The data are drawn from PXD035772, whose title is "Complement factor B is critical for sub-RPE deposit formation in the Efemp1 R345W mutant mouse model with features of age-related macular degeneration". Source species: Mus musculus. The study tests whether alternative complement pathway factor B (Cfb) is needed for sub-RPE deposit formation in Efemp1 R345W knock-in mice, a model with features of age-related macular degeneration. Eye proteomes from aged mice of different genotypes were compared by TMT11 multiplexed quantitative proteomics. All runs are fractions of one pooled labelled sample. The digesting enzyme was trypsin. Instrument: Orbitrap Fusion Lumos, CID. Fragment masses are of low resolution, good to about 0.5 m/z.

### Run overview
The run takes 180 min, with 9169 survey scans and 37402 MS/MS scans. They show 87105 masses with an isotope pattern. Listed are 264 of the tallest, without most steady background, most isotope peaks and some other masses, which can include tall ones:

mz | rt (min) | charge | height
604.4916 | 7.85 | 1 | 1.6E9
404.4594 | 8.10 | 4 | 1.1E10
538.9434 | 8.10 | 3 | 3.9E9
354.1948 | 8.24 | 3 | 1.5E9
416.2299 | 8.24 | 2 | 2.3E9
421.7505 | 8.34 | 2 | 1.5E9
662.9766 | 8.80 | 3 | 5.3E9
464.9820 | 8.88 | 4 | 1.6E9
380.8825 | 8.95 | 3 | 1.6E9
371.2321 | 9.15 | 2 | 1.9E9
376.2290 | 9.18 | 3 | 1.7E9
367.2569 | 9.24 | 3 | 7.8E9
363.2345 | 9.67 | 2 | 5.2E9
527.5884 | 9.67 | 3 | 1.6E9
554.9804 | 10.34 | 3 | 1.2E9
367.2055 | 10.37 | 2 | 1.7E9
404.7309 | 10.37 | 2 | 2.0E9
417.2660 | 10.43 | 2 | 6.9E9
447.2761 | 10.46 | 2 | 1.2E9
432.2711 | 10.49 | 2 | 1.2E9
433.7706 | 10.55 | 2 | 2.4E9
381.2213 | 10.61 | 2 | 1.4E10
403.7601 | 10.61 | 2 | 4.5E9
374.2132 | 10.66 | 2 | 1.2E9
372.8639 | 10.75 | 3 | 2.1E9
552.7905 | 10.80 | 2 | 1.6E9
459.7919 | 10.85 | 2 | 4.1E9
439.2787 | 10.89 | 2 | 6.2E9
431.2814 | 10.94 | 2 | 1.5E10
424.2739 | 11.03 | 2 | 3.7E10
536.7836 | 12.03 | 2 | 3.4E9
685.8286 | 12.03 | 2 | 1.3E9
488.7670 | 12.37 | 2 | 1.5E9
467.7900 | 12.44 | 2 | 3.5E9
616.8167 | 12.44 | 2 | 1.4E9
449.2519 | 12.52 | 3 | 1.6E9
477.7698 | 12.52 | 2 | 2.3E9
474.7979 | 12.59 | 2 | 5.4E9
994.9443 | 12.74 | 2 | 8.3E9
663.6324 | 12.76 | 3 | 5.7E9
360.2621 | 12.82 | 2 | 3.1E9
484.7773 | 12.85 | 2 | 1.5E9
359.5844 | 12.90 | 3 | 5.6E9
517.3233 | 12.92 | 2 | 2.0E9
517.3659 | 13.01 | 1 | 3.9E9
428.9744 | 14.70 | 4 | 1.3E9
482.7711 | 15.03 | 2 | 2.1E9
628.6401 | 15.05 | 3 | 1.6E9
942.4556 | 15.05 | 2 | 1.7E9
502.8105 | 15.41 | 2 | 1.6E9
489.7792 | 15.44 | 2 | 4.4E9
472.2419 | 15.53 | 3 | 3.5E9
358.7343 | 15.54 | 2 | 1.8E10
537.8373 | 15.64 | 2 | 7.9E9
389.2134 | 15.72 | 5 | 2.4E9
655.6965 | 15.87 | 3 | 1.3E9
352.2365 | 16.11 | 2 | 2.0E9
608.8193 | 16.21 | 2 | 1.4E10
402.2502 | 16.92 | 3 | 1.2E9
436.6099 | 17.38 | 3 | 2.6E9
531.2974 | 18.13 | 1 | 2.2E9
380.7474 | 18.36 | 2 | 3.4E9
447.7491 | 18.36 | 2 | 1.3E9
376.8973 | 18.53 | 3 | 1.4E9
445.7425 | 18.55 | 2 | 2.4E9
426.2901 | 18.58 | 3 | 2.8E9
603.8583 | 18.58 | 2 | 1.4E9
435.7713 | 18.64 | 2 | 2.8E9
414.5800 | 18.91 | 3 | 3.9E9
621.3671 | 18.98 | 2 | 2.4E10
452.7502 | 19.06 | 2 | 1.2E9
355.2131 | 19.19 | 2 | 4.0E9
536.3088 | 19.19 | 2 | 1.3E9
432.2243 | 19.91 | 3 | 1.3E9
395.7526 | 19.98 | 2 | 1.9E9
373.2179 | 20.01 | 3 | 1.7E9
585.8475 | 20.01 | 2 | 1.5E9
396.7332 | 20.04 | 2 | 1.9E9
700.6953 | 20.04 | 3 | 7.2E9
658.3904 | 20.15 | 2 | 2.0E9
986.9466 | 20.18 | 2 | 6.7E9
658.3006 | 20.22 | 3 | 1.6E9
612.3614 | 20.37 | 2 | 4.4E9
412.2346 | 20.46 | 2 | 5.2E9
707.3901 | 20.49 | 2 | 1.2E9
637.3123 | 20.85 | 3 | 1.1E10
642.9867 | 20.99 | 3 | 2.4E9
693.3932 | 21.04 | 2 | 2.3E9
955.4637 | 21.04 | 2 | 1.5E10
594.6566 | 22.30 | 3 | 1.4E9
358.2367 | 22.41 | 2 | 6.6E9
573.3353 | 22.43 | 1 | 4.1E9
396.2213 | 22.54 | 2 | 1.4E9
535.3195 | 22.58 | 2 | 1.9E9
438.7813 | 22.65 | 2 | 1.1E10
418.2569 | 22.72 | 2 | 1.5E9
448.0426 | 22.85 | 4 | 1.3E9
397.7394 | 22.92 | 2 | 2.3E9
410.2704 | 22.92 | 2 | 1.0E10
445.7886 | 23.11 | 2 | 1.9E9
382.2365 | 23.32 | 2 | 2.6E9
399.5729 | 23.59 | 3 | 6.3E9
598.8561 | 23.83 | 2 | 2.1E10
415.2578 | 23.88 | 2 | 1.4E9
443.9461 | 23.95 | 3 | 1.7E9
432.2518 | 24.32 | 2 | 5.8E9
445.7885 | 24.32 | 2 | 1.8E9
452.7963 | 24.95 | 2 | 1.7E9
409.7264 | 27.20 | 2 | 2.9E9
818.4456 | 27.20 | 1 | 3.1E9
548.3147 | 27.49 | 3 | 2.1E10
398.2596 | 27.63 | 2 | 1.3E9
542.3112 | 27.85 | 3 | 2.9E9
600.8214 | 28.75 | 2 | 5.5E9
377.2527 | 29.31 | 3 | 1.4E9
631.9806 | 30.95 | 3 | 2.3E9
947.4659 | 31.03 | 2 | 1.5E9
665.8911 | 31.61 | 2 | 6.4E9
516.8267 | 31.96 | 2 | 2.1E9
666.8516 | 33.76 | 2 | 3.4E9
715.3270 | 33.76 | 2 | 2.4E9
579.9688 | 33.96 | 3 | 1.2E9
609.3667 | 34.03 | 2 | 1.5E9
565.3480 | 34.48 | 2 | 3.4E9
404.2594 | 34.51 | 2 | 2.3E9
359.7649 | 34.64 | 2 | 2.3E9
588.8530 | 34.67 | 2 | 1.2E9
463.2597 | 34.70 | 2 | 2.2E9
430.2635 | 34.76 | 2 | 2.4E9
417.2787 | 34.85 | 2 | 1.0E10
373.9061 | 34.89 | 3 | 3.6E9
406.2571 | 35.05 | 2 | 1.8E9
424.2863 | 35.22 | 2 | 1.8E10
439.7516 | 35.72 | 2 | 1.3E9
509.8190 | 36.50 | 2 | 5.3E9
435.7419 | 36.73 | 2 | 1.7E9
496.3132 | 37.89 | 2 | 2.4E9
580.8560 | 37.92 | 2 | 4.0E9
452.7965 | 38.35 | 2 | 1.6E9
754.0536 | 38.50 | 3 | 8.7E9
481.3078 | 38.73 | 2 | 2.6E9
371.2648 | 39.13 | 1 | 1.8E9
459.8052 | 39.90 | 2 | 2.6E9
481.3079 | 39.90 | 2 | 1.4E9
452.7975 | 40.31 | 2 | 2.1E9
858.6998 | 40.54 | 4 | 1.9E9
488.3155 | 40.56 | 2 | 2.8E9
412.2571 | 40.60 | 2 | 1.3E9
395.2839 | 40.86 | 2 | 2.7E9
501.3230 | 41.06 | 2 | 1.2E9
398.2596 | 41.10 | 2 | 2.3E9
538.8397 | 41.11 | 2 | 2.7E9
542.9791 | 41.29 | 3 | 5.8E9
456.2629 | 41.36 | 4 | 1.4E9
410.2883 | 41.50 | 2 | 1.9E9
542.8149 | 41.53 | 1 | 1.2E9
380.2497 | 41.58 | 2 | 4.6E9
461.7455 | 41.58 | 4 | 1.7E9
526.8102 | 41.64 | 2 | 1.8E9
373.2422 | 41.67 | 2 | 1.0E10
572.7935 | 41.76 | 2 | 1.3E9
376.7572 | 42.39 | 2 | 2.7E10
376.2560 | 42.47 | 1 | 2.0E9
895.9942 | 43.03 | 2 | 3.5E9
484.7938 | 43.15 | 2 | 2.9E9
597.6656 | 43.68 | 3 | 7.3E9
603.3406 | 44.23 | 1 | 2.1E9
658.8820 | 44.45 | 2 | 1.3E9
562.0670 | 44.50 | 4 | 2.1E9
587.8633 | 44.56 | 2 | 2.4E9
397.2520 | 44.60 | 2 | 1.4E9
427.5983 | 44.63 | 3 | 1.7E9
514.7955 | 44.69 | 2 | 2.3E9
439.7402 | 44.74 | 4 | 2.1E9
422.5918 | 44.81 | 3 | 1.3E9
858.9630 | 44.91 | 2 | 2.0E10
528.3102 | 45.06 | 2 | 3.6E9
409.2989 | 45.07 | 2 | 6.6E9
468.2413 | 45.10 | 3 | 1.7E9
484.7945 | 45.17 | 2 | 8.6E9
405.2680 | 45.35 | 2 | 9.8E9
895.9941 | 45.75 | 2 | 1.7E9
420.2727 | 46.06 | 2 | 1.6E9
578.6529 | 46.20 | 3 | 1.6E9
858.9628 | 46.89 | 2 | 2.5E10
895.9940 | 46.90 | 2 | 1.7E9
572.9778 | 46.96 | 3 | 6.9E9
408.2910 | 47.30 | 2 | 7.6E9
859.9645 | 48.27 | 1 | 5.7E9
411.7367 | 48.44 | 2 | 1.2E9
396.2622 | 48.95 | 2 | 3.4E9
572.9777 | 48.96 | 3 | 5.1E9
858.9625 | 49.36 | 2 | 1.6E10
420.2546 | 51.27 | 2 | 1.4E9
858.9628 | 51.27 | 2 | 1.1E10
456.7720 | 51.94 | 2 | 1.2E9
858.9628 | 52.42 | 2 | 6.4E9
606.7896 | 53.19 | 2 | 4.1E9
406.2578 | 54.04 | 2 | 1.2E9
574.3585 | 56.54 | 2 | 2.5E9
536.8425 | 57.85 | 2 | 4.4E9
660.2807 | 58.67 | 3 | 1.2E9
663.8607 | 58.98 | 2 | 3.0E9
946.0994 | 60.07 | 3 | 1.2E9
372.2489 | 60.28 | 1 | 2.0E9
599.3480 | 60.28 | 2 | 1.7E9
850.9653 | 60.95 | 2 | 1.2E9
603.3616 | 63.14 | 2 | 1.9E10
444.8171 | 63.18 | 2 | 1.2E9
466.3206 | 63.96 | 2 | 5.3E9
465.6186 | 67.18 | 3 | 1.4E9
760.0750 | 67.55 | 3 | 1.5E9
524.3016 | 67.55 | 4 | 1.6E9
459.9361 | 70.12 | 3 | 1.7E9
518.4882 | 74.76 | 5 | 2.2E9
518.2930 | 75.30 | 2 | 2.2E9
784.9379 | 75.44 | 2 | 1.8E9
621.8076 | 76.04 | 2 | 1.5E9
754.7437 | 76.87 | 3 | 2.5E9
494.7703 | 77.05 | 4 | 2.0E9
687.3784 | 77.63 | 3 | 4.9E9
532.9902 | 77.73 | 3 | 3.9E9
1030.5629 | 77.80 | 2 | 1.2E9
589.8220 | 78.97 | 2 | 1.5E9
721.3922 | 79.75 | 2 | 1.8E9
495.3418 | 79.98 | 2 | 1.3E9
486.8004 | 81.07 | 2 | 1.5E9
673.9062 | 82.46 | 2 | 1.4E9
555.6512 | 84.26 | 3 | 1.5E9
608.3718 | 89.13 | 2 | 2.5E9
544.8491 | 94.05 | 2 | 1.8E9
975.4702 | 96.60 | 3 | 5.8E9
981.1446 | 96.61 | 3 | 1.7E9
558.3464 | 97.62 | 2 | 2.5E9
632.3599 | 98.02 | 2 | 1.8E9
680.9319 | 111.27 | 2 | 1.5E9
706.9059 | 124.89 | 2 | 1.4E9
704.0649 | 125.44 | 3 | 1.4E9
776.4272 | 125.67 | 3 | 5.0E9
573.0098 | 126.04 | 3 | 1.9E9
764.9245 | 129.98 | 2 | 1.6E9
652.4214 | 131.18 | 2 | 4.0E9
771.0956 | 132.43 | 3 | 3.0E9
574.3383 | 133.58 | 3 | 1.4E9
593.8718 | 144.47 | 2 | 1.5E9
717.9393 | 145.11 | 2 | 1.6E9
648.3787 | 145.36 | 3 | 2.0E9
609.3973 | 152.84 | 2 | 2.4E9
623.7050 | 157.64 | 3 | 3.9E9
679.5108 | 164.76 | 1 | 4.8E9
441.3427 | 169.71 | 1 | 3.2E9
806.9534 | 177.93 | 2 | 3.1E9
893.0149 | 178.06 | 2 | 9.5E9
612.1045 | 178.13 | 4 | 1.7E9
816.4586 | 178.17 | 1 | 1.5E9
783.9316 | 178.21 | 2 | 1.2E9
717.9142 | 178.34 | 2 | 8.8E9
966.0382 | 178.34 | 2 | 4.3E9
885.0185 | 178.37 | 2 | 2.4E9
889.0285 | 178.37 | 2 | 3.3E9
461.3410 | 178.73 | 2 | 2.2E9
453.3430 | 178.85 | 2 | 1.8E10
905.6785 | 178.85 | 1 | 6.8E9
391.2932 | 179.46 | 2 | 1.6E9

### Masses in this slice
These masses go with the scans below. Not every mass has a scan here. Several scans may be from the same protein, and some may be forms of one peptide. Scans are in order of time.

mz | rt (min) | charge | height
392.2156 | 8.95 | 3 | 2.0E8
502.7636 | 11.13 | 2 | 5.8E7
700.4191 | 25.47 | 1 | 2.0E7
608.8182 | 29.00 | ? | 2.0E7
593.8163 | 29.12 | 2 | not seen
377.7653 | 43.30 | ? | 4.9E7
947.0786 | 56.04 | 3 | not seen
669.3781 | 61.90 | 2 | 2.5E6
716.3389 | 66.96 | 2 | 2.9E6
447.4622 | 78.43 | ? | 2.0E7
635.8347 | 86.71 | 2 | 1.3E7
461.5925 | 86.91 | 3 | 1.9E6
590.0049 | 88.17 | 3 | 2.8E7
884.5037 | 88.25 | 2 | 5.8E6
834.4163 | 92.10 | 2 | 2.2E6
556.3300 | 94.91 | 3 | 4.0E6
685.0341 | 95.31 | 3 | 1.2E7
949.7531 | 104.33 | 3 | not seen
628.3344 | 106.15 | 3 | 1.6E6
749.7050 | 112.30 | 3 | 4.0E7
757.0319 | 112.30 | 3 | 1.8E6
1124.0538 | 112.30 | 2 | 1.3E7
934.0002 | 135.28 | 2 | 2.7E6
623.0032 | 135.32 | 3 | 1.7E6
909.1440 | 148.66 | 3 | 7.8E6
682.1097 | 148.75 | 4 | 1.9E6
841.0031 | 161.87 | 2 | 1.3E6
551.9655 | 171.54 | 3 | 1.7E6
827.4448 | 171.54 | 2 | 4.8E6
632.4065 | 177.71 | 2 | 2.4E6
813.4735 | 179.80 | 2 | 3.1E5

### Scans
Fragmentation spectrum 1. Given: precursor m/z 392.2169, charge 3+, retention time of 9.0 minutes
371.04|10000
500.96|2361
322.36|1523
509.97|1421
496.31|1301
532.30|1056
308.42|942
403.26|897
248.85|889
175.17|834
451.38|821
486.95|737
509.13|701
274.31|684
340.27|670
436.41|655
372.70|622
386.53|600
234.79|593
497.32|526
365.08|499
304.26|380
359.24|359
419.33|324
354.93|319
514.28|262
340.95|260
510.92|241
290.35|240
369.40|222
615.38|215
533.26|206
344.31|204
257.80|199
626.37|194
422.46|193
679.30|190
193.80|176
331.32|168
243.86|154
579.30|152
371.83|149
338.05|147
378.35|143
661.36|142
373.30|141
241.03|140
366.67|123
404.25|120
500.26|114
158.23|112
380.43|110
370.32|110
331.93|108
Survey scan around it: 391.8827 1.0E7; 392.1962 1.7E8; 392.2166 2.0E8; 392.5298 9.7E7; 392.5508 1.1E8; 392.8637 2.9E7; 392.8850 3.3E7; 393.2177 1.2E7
Candidate: (tmt)-RQEEVER
Reliability: possible
Could also be: (tmt)-RQEELDR [unlikely]; (tmt)-EQREVER [unlikely]
Labelled peaks, taking the likeliest candidate:
mz,ion
175.17,y1
248.85,b2-H2O²⁺
304.26,y2
322.36,b3²⁺ or y5-H2O²⁺
403.26,y3
404.25,y3 M+1
436.41,b5²⁺
496.31,b2-H2O
500.96,b6²⁺
532.30,y4
533.26,y4 M+1
615.38,a3

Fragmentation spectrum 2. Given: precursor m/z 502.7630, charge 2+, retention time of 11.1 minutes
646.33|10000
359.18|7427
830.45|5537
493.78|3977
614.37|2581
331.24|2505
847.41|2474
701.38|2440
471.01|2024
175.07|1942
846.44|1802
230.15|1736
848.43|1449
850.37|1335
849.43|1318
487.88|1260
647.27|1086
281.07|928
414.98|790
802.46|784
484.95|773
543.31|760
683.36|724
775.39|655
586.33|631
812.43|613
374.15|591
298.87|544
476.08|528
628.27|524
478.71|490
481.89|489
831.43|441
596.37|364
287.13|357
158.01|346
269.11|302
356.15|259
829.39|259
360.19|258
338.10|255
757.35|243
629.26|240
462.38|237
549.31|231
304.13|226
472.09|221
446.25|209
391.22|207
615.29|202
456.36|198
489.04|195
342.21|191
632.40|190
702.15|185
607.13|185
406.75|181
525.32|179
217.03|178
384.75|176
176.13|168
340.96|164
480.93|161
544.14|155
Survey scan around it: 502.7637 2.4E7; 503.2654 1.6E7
Candidate: (tmt)-EPSASER
Reliability: confident
Labelled peaks:
mz,ion
158.01,y1-NH3
175.07,y1
287.13,y2-NH3
304.13,y2
331.24,a1
359.18,b1
360.19,b1 M+1
374.15,y3-NH3
391.22,y3
462.38,y4
493.78,precursor-H2O²⁺
525.32,b3-H2O
543.31,b3
544.14,b3 M+1
549.31,y5
586.33,a4
596.37,b4-H2O
614.37,b4
615.29,b4 M+1
628.27,y6-H2O
646.33,y6
647.27,y6 M+1
683.36,b5-H2O
701.38,b5
802.46,a6
812.43,b6-H2O
830.45,b6
831.43,b6 M+1

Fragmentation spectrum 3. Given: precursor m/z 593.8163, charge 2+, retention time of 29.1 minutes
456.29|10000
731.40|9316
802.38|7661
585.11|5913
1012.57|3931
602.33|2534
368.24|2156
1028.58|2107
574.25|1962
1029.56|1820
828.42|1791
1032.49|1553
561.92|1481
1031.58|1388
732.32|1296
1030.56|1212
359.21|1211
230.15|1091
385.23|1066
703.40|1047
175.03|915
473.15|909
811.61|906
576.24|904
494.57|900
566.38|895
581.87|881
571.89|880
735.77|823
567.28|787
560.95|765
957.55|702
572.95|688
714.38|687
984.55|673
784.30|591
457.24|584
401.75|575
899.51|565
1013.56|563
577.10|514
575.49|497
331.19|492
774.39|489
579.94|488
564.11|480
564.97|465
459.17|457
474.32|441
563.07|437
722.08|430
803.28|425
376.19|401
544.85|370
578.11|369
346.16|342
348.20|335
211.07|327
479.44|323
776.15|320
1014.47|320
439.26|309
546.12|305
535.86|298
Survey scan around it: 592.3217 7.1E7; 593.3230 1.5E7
Candidate: (tmt)-ENEEAPLR
Reliability: confident
Labelled peaks:
mz,ion
175.03,y1
331.19,a1
359.21,b1
368.24,y3-NH3
385.23,y3
439.26,y4-NH3
456.29,y4
457.24,y4 M+1
473.15,b2
574.25,a3
585.11,precursor-H2O²⁺
602.33,b3
731.40,b4
732.32,b4 M+1
774.39,a5
784.30,b5-H2O
802.38,b5
803.28,b5 M+1
828.42,y7
899.51,b6
984.55,a7
1012.57,b7
1013.56,b7 M+1

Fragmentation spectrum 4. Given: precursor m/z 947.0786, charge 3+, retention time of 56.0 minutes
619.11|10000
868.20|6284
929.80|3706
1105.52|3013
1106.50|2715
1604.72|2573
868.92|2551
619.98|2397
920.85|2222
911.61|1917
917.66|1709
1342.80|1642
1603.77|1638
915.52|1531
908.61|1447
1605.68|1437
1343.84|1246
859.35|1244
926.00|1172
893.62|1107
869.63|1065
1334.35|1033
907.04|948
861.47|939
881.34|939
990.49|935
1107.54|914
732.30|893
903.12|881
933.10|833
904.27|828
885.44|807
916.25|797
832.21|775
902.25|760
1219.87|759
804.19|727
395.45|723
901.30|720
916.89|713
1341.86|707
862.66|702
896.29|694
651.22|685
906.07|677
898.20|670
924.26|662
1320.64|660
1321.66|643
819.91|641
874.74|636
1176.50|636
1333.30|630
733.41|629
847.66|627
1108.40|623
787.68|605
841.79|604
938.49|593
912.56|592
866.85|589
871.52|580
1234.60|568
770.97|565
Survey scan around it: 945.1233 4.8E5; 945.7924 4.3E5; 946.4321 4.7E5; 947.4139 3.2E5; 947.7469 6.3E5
Candidate: (tmt)-GGC(cam)VEEEDAGSPADGC(cam)TEAGGC(cam)LRR
Reliability: probable
Labelled peaks:
mz,ion
395.45,y7²⁺
619.11,y11²⁺
732.30,b5
804.19,y15²⁺
861.47,b6
868.20,y17²⁺
990.49,b7
1105.52,b8
1176.50,b9
1320.64,b11
1321.66,b11 M+1
1333.30,b24²⁺
1603.77,b14

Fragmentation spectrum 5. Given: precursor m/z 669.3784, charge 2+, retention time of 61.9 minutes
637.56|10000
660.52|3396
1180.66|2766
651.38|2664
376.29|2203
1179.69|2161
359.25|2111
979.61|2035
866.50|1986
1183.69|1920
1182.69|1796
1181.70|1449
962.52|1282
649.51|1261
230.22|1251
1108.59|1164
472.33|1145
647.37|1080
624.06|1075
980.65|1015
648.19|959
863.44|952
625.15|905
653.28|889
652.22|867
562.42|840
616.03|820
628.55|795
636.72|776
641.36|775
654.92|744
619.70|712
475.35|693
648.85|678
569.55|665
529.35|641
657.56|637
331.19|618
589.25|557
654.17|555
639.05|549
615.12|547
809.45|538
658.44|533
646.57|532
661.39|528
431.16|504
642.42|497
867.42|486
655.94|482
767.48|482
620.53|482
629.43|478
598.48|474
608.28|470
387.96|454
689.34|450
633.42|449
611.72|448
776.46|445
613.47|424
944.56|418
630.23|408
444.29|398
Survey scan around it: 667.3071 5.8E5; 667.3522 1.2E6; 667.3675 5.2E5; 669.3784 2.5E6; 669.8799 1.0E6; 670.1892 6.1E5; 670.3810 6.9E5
Candidate: (tmt)-ELGC(cam)SSVK(tmt)
Reliability: confident
Labelled peaks:
mz,ion
331.19,a1
359.25,b1
376.29,y1
444.29,a2
472.33,b2
475.35,y2
529.35,b3
562.42,y3
649.51,y4
660.52,precursor-H2O²⁺
689.34,b4
776.46,b5
809.45,y5
863.44,b6
866.50,y6
867.42,y6 M+1
944.56,b7-H2O
962.52,b7
979.61,y7
980.65,y7 M+1

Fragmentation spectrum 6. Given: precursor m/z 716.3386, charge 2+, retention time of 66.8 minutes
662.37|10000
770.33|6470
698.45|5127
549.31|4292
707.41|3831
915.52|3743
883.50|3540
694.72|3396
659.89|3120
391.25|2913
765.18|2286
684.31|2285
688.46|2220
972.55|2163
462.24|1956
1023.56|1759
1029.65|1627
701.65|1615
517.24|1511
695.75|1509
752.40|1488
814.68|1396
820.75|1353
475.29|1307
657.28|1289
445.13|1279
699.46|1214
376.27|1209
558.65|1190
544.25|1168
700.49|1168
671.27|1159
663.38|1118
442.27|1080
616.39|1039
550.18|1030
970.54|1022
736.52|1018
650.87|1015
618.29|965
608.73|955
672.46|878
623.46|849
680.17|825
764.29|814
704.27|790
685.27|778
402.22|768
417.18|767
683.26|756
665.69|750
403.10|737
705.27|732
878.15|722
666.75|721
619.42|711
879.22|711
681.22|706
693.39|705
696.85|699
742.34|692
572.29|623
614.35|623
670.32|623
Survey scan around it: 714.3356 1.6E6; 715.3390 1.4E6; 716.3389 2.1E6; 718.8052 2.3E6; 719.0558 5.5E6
Candidate: (ac)-ASDSGGPGVLSASER
Reliability: confident
Labelled peaks:
mz,ion
391.25,y3
442.27,b5-H2O
462.24,y4
517.24,b6
549.31,y5
550.18,y5 M+1
614.35,b7
616.39,y13²⁺
659.89,y14²⁺
662.37,y6
663.38,y6 M+1
671.27,b8
707.41,precursor-H2O²⁺
742.34,a9
752.40,b9-H2O
770.33,b9
883.50,b10
915.52,y9
970.54,b11
972.55,y10
1023.56,b12-H2O
1029.65,y11

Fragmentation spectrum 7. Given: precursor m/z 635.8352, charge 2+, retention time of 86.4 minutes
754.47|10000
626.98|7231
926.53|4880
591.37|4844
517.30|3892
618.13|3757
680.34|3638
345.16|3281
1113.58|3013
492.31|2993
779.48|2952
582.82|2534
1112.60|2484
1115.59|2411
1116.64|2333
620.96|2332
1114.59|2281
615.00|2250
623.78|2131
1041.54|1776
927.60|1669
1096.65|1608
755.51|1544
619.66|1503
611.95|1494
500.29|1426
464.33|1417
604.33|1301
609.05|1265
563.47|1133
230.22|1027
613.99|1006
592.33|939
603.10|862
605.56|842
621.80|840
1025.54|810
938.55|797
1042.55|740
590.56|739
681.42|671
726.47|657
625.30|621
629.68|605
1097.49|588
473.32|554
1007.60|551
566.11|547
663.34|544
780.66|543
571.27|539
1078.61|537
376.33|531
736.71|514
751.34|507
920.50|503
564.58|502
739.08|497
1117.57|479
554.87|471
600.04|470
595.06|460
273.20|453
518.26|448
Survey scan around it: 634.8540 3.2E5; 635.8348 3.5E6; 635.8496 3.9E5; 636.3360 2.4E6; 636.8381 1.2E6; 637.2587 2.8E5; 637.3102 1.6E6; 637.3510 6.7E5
Candidate: (tmt)-DFVYPSSAR
Reliability: confident
Labelled peaks:
mz,ion
345.16,b1
464.33,a2
492.31,b2
500.29,y5-NH3
517.30,y5
518.26,y5 M+1
563.47,a3
591.37,b3
592.33,b3 M+1
626.98,precursor-H2O²⁺
663.34,y6-NH3
680.34,y6
681.42,y6 M+1
726.47,a4
754.47,b4
755.51,b4 M+1
779.48,y7
780.66,y7 M+1
920.50,b6-H2O
926.53,y8
927.60,y8 M+1
938.55,b6
1007.60,b7-H2O
1025.54,b7
1078.61,b8-H2O
1096.65,b8
1097.49,b8 M+1

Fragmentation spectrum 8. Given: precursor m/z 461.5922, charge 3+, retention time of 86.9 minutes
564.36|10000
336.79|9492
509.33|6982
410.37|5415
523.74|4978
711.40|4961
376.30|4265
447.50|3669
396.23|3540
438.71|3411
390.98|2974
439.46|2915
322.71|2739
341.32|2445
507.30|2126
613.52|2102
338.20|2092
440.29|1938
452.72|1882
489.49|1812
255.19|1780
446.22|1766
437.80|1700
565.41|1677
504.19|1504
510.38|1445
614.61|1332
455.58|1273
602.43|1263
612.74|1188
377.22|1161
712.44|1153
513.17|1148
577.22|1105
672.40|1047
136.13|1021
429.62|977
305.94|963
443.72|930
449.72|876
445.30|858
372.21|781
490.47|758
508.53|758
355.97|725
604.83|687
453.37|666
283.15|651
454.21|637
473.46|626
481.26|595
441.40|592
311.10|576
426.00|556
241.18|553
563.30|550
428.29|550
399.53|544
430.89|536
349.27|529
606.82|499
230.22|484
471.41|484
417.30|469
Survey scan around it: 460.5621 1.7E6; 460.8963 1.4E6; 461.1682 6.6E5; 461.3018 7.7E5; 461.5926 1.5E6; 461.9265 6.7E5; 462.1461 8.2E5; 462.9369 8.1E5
Candidate: (tmt)-AAHYFGMK(tmt)
Reliability: confident
Labelled peaks:
mz,ion
136.13,imm(Y)
255.19,b3²⁺
336.79,b4²⁺
338.20,y6³⁺
372.21,b2
376.30,y1
377.22,y1 M+1
410.37,b5²⁺
437.80,y5²⁺
438.71,b6²⁺
455.58,precursor-H2O³⁺
481.26,a3
504.19,b7²⁺
507.30,y2
509.33,b3
510.38,b3 M+1
564.36,y3
565.41,y3 M+1
672.40,b4
711.40,y4
712.44,y4 M+1

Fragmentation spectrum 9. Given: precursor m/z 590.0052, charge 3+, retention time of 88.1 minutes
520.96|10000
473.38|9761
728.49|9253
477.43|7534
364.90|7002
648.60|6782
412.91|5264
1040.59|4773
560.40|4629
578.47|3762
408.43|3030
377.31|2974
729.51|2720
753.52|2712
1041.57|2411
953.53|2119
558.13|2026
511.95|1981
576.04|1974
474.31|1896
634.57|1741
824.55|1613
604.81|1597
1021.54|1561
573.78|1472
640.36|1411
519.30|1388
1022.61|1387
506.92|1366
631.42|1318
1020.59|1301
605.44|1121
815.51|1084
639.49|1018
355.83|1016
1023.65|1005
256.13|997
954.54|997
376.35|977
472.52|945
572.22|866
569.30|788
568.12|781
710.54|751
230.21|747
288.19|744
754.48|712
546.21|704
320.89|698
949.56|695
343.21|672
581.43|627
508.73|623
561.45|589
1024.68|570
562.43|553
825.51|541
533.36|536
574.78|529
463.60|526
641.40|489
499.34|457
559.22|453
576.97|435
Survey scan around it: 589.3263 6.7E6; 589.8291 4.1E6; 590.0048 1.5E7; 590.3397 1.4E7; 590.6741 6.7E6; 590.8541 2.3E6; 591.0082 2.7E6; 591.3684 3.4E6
Candidate: (tmt)-GAPNALAESPASPK(tmt)
Reliability: confident
Labelled peaks:
mz,ion
364.90,y5²⁺
376.35,y1
408.43,y6²⁺
412.91,b7²⁺
473.38,y2
474.31,y2 M+1
477.43,b8²⁺
499.34,y8-H2O²⁺
511.95,b9-H2O²⁺
520.96,b9²⁺
560.40,y3
561.45,y3 M+1
604.81,b11²⁺
631.42,y4
639.49,b12-H2O²⁺
640.36,b5
641.40,b5 M+1
648.60,b12²⁺
710.54,y5-H2O
728.49,y5
729.51,y5 M+1
753.52,b6
754.48,b6 M+1
815.51,y6
824.55,b7
825.51,b7 M+1
953.53,b8
954.54,b8 M+1
1040.59,b9
1041.57,b9 M+1

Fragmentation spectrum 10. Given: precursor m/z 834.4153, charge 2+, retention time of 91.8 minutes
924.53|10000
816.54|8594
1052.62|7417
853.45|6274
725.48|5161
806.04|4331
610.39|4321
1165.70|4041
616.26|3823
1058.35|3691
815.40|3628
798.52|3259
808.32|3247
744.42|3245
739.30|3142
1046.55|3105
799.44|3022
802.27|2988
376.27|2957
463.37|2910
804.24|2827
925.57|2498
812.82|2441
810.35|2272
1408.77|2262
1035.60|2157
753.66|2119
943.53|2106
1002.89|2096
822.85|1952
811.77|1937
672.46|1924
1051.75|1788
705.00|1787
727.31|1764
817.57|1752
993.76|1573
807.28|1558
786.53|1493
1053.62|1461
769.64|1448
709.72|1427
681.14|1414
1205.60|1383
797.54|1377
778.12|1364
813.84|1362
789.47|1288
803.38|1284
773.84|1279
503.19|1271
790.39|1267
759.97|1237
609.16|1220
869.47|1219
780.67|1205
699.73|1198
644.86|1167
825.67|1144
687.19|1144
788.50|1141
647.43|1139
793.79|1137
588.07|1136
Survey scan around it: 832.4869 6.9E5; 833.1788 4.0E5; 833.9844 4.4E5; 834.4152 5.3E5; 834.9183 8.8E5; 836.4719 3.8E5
Candidate: MQDQLQAQDFSK(tmt)
Reliability: confident
Labelled peaks:
mz,ion
376.27,y1
463.37,y2
503.19,b4
610.39,y3
616.26,b5
647.43,y9²⁺
705.00,y10²⁺
725.48,y4
727.31,b6-NH3
744.42,b6
815.40,b7
825.67,precursor-H2O²⁺
853.45,y5
924.53,y6
925.57,y6 M+1
943.53,b8
1035.60,y7-NH3
1052.62,y7
1053.62,y7 M+1
1058.35,b9
1165.70,y8
1205.60,b10
1408.77,y10

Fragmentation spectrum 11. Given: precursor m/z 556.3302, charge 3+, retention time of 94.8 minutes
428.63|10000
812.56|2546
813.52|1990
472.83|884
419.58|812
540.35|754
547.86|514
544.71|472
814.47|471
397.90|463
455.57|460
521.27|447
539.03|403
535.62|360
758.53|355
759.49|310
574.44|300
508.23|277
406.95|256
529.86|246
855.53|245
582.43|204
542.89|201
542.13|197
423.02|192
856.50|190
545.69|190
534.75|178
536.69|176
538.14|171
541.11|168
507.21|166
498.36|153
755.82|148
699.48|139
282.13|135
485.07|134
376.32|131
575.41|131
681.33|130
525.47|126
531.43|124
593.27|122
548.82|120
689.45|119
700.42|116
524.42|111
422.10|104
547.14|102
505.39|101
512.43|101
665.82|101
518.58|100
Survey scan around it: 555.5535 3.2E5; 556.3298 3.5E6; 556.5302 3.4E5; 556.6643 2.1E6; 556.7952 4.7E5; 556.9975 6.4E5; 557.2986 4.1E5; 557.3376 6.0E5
Candidate: (tmt)-EAPATLPPSPTK(tmt)
Reliability: confident
Labelled peaks:
mz,ion
397.90,b6-H2O²⁺
406.95,b6²⁺
419.58,y6-H2O²⁺
428.63,y6²⁺
455.57,b7²⁺
535.62,y8²⁺
574.44,y3
575.41,y3 M+1
758.53,y5
812.56,b6
855.53,y6

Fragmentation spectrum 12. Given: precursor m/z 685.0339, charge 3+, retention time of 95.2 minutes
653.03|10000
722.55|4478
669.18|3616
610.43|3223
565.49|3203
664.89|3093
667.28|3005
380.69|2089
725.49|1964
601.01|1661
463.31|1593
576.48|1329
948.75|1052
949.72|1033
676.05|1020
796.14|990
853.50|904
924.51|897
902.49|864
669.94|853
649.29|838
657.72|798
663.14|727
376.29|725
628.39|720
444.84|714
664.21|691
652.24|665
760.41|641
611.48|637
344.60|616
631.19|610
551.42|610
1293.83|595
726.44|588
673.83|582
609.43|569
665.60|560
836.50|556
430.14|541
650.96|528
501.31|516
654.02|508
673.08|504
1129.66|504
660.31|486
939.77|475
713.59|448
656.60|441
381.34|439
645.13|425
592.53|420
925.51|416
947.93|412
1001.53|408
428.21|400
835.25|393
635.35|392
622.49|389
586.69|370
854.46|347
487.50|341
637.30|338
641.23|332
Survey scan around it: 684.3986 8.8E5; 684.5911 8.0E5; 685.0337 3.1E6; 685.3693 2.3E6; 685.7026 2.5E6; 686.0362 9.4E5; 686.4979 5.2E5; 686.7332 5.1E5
Relative to scan 10, this peptide measures about 385.26 Da heavier. The peaks in common include that scan's y1, y2, y3, y4, y5 and y6. Shifted by that mass: that scan's b5 to 1001.53 (b6 here), b6 to 1129.66 (b7 here).
Candidate: (tmt)-RMQDQLQAQDFSK(tmt)
Reliability: confident
Labelled peaks:
mz,ion
376.29,y1
380.69,b4²⁺
444.84,b5²⁺
463.31,y2
501.31,b6²⁺
565.49,b7²⁺
601.01,b8²⁺
610.43,y3
611.48,y3 M+1
628.39,b3-NH3
664.89,b9²⁺
722.55,b10²⁺
725.49,y4
726.44,y4 M+1
760.41,b4
796.14,b11²⁺
836.50,y5-NH3
853.50,y5
854.46,y5 M+1
924.51,y6
925.51,y6 M+1
1001.53,b6
1129.66,b7
1293.83,y9

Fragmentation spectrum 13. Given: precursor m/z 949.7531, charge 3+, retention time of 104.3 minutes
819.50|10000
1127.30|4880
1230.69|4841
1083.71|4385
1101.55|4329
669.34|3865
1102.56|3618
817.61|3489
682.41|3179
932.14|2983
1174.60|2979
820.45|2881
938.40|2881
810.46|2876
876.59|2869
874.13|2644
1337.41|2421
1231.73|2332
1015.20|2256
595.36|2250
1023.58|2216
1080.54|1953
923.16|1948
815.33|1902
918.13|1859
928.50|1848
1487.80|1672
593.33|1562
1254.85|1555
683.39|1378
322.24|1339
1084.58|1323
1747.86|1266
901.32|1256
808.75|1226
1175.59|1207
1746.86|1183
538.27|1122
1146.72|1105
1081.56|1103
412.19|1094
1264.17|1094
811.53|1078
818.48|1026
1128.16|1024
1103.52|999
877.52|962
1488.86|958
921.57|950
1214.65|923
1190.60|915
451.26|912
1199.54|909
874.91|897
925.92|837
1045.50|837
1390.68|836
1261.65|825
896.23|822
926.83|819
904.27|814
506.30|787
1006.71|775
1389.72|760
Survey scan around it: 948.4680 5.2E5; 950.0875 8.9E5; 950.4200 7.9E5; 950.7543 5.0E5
Candidate: (tmt)-M(ox)ESPEPEESQDEIYQQSGSEFR
Reliability: confident
Labelled peaks:
mz,ion
322.24,y2
451.26,y3
506.30,b2
538.27,y4
593.33,b3
595.36,y5
682.41,y6
683.39,y6 M+1
810.46,y7
811.53,y7 M+1
817.61,b12²⁺
819.50,b5
820.45,b5 M+1
874.13,b13²⁺
921.57,y8-NH3
938.40,y8
1015.20,y17²⁺
1045.50,b7
1083.71,b16²⁺
1101.55,y9
1102.56,y9 M+1
1127.30,b17²⁺
1146.72,b18-H2O²⁺
1174.60,b8
1175.59,b8 M+1
1214.65,y10
1254.85,b20-H2O²⁺
1261.65,b9
1337.41,b21²⁺
1389.72,b10
1746.86,b13
1747.86,b13 M+1

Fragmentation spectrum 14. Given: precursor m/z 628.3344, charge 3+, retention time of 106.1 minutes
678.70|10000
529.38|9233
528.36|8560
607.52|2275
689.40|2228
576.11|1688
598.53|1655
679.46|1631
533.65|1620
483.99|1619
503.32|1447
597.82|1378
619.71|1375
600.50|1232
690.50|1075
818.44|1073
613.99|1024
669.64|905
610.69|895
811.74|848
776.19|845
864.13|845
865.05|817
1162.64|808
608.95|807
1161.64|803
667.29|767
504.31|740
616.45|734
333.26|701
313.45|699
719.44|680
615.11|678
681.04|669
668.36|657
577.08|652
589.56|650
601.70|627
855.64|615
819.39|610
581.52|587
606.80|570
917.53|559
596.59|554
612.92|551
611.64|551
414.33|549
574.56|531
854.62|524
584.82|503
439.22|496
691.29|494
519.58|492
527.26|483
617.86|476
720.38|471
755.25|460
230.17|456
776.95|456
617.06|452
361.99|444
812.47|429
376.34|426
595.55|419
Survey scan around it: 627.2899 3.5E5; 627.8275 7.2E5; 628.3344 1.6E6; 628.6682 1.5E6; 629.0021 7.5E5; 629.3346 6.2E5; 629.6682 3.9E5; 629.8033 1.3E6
Candidate: (tmt)-LANPPPM(ox)VEGEGLASR
Reliability: confident
Labelled peaks:
mz,ion
333.26,y3
414.33,b2
483.99,b7²⁺
503.32,y5
528.36,b3
533.65,b8²⁺
581.52,y11²⁺
597.82,b9²⁺
607.52,b4-H2O
678.70,y13²⁺
689.40,y7
690.50,y7 M+1
719.44,b12²⁺
776.19,b13²⁺
811.74,b14²⁺
818.44,y8
917.53,y9
1161.64,y11

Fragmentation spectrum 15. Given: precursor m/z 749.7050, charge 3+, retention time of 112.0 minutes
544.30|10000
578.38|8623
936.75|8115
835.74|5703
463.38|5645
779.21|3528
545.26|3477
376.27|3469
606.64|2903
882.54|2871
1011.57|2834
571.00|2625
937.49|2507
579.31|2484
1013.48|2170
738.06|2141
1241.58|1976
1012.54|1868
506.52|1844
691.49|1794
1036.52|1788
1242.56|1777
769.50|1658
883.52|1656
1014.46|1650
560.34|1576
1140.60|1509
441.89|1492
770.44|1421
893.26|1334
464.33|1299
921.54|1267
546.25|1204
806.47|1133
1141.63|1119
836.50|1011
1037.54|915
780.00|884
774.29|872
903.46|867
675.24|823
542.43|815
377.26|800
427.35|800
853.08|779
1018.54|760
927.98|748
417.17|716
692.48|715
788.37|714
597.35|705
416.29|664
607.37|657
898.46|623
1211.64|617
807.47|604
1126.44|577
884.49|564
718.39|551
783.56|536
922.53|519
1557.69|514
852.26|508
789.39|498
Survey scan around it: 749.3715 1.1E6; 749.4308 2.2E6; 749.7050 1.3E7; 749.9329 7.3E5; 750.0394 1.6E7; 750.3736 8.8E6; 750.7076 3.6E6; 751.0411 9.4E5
Candidate: (tmt)-DAQPQLEEADDDLDSK(tmt)
Reliability: confident
Labelled peaks:
mz,ion
376.27,y1
377.26,y1 M+1
416.29,b2
441.89,b6²⁺
463.38,y2
464.33,y2 M+1
506.52,b7²⁺
544.30,b3
545.26,b3 M+1
560.34,y3-H2O
571.00,b8²⁺
578.38,y3
579.31,y3 M+1
597.35,b9-H2O²⁺
606.64,b9²⁺
691.49,y4
692.48,y4 M+1
769.50,b5
779.21,b12²⁺
806.47,y5
807.47,y5 M+1
835.74,b13²⁺
882.54,b6
883.52,b6 M+1
893.26,b14²⁺
903.46,y6-H2O
921.54,y6
922.53,y6 M+1
936.75,b15²⁺
1011.57,b7
1012.54,b7 M+1
1018.54,y7-H2O
1036.52,y7
1037.54,y7 M+1
1140.60,b8
1141.63,b8 M+1
1211.64,b9

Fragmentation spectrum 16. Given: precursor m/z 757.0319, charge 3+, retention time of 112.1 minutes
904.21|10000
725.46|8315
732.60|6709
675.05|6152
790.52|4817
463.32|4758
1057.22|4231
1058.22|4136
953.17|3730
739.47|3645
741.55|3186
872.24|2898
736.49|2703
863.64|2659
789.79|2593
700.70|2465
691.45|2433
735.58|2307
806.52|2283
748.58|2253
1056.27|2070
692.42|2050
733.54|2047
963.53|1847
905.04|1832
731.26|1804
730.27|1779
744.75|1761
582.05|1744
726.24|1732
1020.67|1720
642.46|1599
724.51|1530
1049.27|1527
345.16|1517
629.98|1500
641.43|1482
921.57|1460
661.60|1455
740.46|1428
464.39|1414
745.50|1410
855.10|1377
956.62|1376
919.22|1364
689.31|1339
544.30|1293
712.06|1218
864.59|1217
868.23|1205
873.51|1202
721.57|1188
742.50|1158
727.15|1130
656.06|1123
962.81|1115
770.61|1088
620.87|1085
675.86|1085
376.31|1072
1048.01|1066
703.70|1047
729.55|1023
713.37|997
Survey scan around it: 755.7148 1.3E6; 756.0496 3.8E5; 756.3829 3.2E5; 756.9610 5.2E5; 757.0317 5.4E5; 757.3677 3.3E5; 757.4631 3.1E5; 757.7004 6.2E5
Compared with scan 15, this peptide measures about 21.98 Da heavier. Shared peaks include that scan's b3, y1, y2, y4, y5 and y6. Shifted by that mass, divided by the ion's charge: scan 15's b12²⁺ to 789.79, b14²⁺ to 904.21.
Candidate: (tmt)-DAQPQLEEADDDLDSK(tmt) + a sodium ion in place of a proton (+21.982 Da) (site open)
Reliability: probable
Labelled peaks:
mz,ion
345.16,b1
376.31,y1
463.32,y2
464.39,y2 M+1
544.30,b3
629.98,y9²⁺
641.43,b4
675.05,b10²⁺
691.45,y4
732.60,b11²⁺
789.79,b12²⁺
806.52,y5
863.64,y13²⁺
904.21,b14²⁺
921.57,y6

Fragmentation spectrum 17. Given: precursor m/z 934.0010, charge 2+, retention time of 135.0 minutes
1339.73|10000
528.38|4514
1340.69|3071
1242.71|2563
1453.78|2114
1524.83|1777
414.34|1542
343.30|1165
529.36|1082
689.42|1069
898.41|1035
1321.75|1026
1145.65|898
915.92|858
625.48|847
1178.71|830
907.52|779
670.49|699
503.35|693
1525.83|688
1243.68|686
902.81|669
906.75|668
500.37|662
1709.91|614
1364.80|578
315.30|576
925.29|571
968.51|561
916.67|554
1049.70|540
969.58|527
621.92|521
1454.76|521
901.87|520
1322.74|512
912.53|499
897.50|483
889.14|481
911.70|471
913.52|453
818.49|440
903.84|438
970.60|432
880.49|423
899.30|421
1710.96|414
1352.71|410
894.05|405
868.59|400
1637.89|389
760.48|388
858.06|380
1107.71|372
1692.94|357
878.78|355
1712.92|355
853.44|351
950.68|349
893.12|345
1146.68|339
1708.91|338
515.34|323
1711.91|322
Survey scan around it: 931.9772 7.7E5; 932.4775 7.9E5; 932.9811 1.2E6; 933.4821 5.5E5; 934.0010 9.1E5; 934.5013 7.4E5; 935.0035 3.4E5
Against scan 14, the neutral mass is about 15.99 Da lighter. The peaks in common include that scan's b2, b3, y5, y7 and y8. Shifted by that mass, divided by the ion's charge: that scan's y11 to 1145.65, y13²⁺ to 670.49.
Candidate: (tmt)-LANPPPMVEGEGLASR
Reliability: confident
Labelled peaks:
mz,ion
343.30,b1
414.34,b2
500.37,a3
503.35,y5
528.38,b3
529.36,b3 M+1
621.92,y12²⁺
625.48,b4
670.49,y13²⁺
689.42,y7
818.49,y8
950.68,b7
1049.70,b8
1145.65,y11
1146.68,y11 M+1
1178.71,b9
1242.71,y12
1243.68,y12 M+1
1321.75,y13-H2O
1339.73,y13
1340.69,y13 M+1
1364.80,b11
1453.78,y14
1454.76,y14 M+1
1524.83,y15
1525.83,y15 M+1
1692.94,b15

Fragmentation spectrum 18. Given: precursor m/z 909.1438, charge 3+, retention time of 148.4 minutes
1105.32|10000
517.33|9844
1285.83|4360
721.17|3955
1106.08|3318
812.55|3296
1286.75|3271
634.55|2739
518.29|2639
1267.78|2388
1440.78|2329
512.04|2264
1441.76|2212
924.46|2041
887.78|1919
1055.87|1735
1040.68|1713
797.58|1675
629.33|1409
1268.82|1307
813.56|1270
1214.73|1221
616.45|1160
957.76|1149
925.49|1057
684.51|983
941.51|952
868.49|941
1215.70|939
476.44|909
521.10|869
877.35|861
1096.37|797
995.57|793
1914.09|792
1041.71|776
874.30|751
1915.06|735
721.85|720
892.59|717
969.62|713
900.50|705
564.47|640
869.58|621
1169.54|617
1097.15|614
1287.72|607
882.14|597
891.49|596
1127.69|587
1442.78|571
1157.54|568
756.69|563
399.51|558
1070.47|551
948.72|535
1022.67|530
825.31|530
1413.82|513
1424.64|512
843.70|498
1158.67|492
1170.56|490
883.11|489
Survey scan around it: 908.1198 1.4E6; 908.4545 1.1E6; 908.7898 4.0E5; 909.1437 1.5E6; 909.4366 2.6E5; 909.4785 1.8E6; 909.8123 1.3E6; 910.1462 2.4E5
Candidate: (tmt)-VVNAAIATASSAPGESEEPVVPSASR
Reliability: confident
Labelled peaks:
mz,ion
517.33,y5
518.29,y5 M+1
521.10,b9²⁺
564.47,b10²⁺
616.45,y6
684.51,b5
721.17,y14²⁺
756.69,y15²⁺
797.58,b6
812.55,y8
813.56,y8 M+1
843.70,y17²⁺
868.49,b7
869.58,b7 M+1
924.46,y9-NH3
925.49,y9-NH3 M+1
941.51,y9
948.72,b18-H2O²⁺
957.76,b18²⁺
969.62,b8
1022.67,b9-H2O
1040.68,b9
1041.71,b9 M+1
1055.87,b20²⁺
1096.37,b21-H2O²⁺
1105.32,b21²⁺
1127.69,b10
1157.54,y11
1158.67,y11 M+1
1214.73,b11
1215.70,b11 M+1
1267.78,b12-H2O
1285.83,b12
1440.78,y14
1441.76,y14 M+1
1914.09,b18
1915.06,b18 M+1

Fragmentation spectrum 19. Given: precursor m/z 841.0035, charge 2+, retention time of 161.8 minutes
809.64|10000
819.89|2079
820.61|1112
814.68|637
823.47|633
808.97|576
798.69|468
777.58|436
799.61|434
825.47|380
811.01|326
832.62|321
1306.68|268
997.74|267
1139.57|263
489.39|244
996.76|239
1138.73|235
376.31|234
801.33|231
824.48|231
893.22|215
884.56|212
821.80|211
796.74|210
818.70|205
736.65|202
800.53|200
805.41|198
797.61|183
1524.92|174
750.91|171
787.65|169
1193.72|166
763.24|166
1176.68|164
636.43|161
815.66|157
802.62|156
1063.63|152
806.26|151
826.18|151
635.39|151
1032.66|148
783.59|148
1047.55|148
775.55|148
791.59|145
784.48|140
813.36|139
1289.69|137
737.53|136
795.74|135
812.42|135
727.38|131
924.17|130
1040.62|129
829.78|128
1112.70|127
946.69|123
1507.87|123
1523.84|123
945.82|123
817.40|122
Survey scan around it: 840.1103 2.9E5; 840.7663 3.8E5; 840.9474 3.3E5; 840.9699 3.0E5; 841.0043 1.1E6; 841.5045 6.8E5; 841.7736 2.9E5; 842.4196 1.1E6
Candidate: (tmt)-YIETM(ox)PLVIK(tmt)
Reliability: probable
Labelled peaks:
mz,ion
376.31,y1
489.39,y2
736.65,b4
798.69,y5

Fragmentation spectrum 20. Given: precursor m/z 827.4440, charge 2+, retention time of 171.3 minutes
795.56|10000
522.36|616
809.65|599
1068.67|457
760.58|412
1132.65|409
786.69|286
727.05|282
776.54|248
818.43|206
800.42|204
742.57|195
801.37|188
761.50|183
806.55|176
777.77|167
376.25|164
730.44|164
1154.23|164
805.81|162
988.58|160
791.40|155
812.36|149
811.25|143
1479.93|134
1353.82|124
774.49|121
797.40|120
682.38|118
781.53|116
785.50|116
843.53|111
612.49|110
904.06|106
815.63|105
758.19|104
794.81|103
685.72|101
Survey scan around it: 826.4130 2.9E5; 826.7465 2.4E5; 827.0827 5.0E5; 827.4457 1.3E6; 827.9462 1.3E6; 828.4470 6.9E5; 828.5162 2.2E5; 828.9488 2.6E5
Candidate: (tmt)-AAGM(ox)LSQLDLFSR
Reliability: probable
Labelled peaks:
mz,ion
522.36,y4
776.54,b6
818.43,precursor-H2O²⁺
1132.65,b9

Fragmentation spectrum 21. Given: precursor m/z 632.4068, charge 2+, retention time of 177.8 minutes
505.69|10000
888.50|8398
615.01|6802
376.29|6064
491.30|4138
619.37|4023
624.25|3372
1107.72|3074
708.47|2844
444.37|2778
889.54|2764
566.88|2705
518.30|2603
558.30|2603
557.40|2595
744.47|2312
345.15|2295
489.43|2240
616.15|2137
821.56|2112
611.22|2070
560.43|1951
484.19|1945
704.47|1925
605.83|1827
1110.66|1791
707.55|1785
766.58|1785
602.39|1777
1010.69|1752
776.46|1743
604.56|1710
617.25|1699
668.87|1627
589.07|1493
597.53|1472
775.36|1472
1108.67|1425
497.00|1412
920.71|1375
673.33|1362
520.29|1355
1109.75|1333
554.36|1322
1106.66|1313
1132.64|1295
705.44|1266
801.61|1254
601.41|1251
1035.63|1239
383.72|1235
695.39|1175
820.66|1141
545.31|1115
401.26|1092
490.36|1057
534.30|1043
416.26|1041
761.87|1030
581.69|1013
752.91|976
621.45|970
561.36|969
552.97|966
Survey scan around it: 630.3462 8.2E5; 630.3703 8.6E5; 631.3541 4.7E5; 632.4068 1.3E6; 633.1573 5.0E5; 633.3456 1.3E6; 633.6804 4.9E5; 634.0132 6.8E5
Candidate: (tmt)-DVLFAIK(tmt)
Reliability: possible
Could also be: (tmt)-DVLFALK(tmt) [possible]
Labelled peaks, taking the likeliest candidate:
mz,ion
345.15,b1
376.29,y1
416.26,a2
444.37,b2
489.43,y2
557.40,b3
560.43,y3
561.36,y3 M+1
624.25,precursor-NH3²⁺
704.47,b4
707.55,y4
820.66,y5
888.50,b6
889.54,b6 M+1

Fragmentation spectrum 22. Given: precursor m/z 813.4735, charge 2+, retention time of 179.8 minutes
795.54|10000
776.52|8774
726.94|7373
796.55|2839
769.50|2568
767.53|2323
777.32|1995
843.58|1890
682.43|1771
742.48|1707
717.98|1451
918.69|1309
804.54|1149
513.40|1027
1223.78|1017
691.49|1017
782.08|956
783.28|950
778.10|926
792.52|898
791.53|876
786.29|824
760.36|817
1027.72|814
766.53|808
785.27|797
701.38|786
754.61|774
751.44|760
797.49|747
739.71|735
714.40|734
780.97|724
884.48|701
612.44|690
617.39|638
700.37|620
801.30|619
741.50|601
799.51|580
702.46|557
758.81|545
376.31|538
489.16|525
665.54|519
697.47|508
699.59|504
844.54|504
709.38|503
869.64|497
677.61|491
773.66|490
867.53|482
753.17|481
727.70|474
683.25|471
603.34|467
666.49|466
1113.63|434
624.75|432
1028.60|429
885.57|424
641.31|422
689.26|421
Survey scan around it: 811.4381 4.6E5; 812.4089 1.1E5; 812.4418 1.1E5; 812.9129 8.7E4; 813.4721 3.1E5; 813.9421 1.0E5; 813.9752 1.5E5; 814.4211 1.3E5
Candidate: unidentified

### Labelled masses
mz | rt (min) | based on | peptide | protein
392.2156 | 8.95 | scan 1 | (tmt)-RQEEVER (uncertain) | Ccar1, if the peptide is right
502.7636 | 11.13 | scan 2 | (tmt)-EPSASER | Sorbs3
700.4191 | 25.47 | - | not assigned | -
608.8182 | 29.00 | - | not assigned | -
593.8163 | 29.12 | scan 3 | (tmt)-ENEEAPLR | Igfbp6
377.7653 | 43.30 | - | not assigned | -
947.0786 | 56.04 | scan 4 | (tmt)-GGC(cam)VEEEDAGSPADGC(cam)TEAGGC(cam)LRR | Igfbp6
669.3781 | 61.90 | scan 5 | (tmt)-ELGC(cam)SSVK(tmt) | Fn3krp
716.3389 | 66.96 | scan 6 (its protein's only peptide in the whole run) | (ac)-ASDSGGPGVLSASER | Egln1 (rests on one peptide)
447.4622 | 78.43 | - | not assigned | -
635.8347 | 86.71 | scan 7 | (tmt)-DFVYPSSAR | Sorbs3
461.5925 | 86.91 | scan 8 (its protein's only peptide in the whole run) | (tmt)-AAHYFGMK(tmt) | Sgpl1 (rests on one peptide)
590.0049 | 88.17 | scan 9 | (tmt)-GAPNALAESPASPK(tmt) | Naca
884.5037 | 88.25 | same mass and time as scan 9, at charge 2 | (tmt)-GAPNALAESPASPK(tmt) | Naca
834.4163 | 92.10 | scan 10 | MQDQLQAQDFSK(tmt) | Ehd3
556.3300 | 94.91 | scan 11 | (tmt)-EAPATLPPSPTK(tmt) | Naca
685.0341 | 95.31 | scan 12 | (tmt)-RMQDQLQAQDFSK(tmt) | Ehd3
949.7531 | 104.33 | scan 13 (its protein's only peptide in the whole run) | (tmt)-M(ox)ESPEPEESQDEIYQQSGSEFR | Pitpnm2 (rests on one peptide)
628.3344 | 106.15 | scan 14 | (tmt)-LANPPPM(ox)VEGEGLASR | Ank3
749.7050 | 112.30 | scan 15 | (tmt)-DAQPQLEEADDDLDSK(tmt) | Arhgdib
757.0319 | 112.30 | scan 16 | (tmt)-DAQPQLEEADDDLDSK(tmt) with a sodium ion in place of a proton (+21.982 Da) (unlocalised) | Arhgdib
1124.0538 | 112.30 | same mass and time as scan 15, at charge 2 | (tmt)-DAQPQLEEADDDLDSK(tmt) | Arhgdib
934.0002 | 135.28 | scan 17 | (tmt)-LANPPPMVEGEGLASR | Ank3
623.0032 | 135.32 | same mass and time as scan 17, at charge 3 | (tmt)-LANPPPMVEGEGLASR | Ank3
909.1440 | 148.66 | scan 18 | (tmt)-VVNAAIATASSAPGESEEPVVPSASR | Sptbn2
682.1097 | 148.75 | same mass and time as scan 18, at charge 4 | (tmt)-VVNAAIATASSAPGESEEPVVPSASR | Sptbn2
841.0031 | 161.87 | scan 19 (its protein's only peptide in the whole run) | (tmt)-YIETM(ox)PLVIK(tmt) | Znf638 (rests on one peptide)
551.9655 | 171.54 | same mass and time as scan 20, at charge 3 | (tmt)-AAGM(ox)LSQLDLFSR | Igbp1
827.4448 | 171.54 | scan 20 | (tmt)-AAGM(ox)LSQLDLFSR | Igbp1
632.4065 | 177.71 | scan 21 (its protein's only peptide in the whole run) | (tmt)-DVLFAIK(tmt) (I or L uncertain) | Orc1 (or a close relative) (rests on one peptide)
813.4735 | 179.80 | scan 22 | not assigned | -

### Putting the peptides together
- Scans 2 and 7: 2 peptides of Vinexin (Sorbs3, Q9R1Z8). These scans cover residues 419-434 of its 733 residues.
- Scans 3 and 4: 2 peptides of Insulin-like growth factor-binding protein 6 (Igfbp6, P47880). These scans cover residues 43-67 and 89-96 of its 238 residues.
- Scans 9 and 11: 2 peptides of Nascent polypeptide-associated complex subunit alpha, muscle-specific form (Naca, P70670). These scans cover residues 1274-1287 and 1571-1582 of its 2187 residues.
- Scans 10 and 12: 2 peptides of EH domain-containing protein 3 (Ehd3, Q9QXY6). These scans cover residues 358-370 of its 535 residues.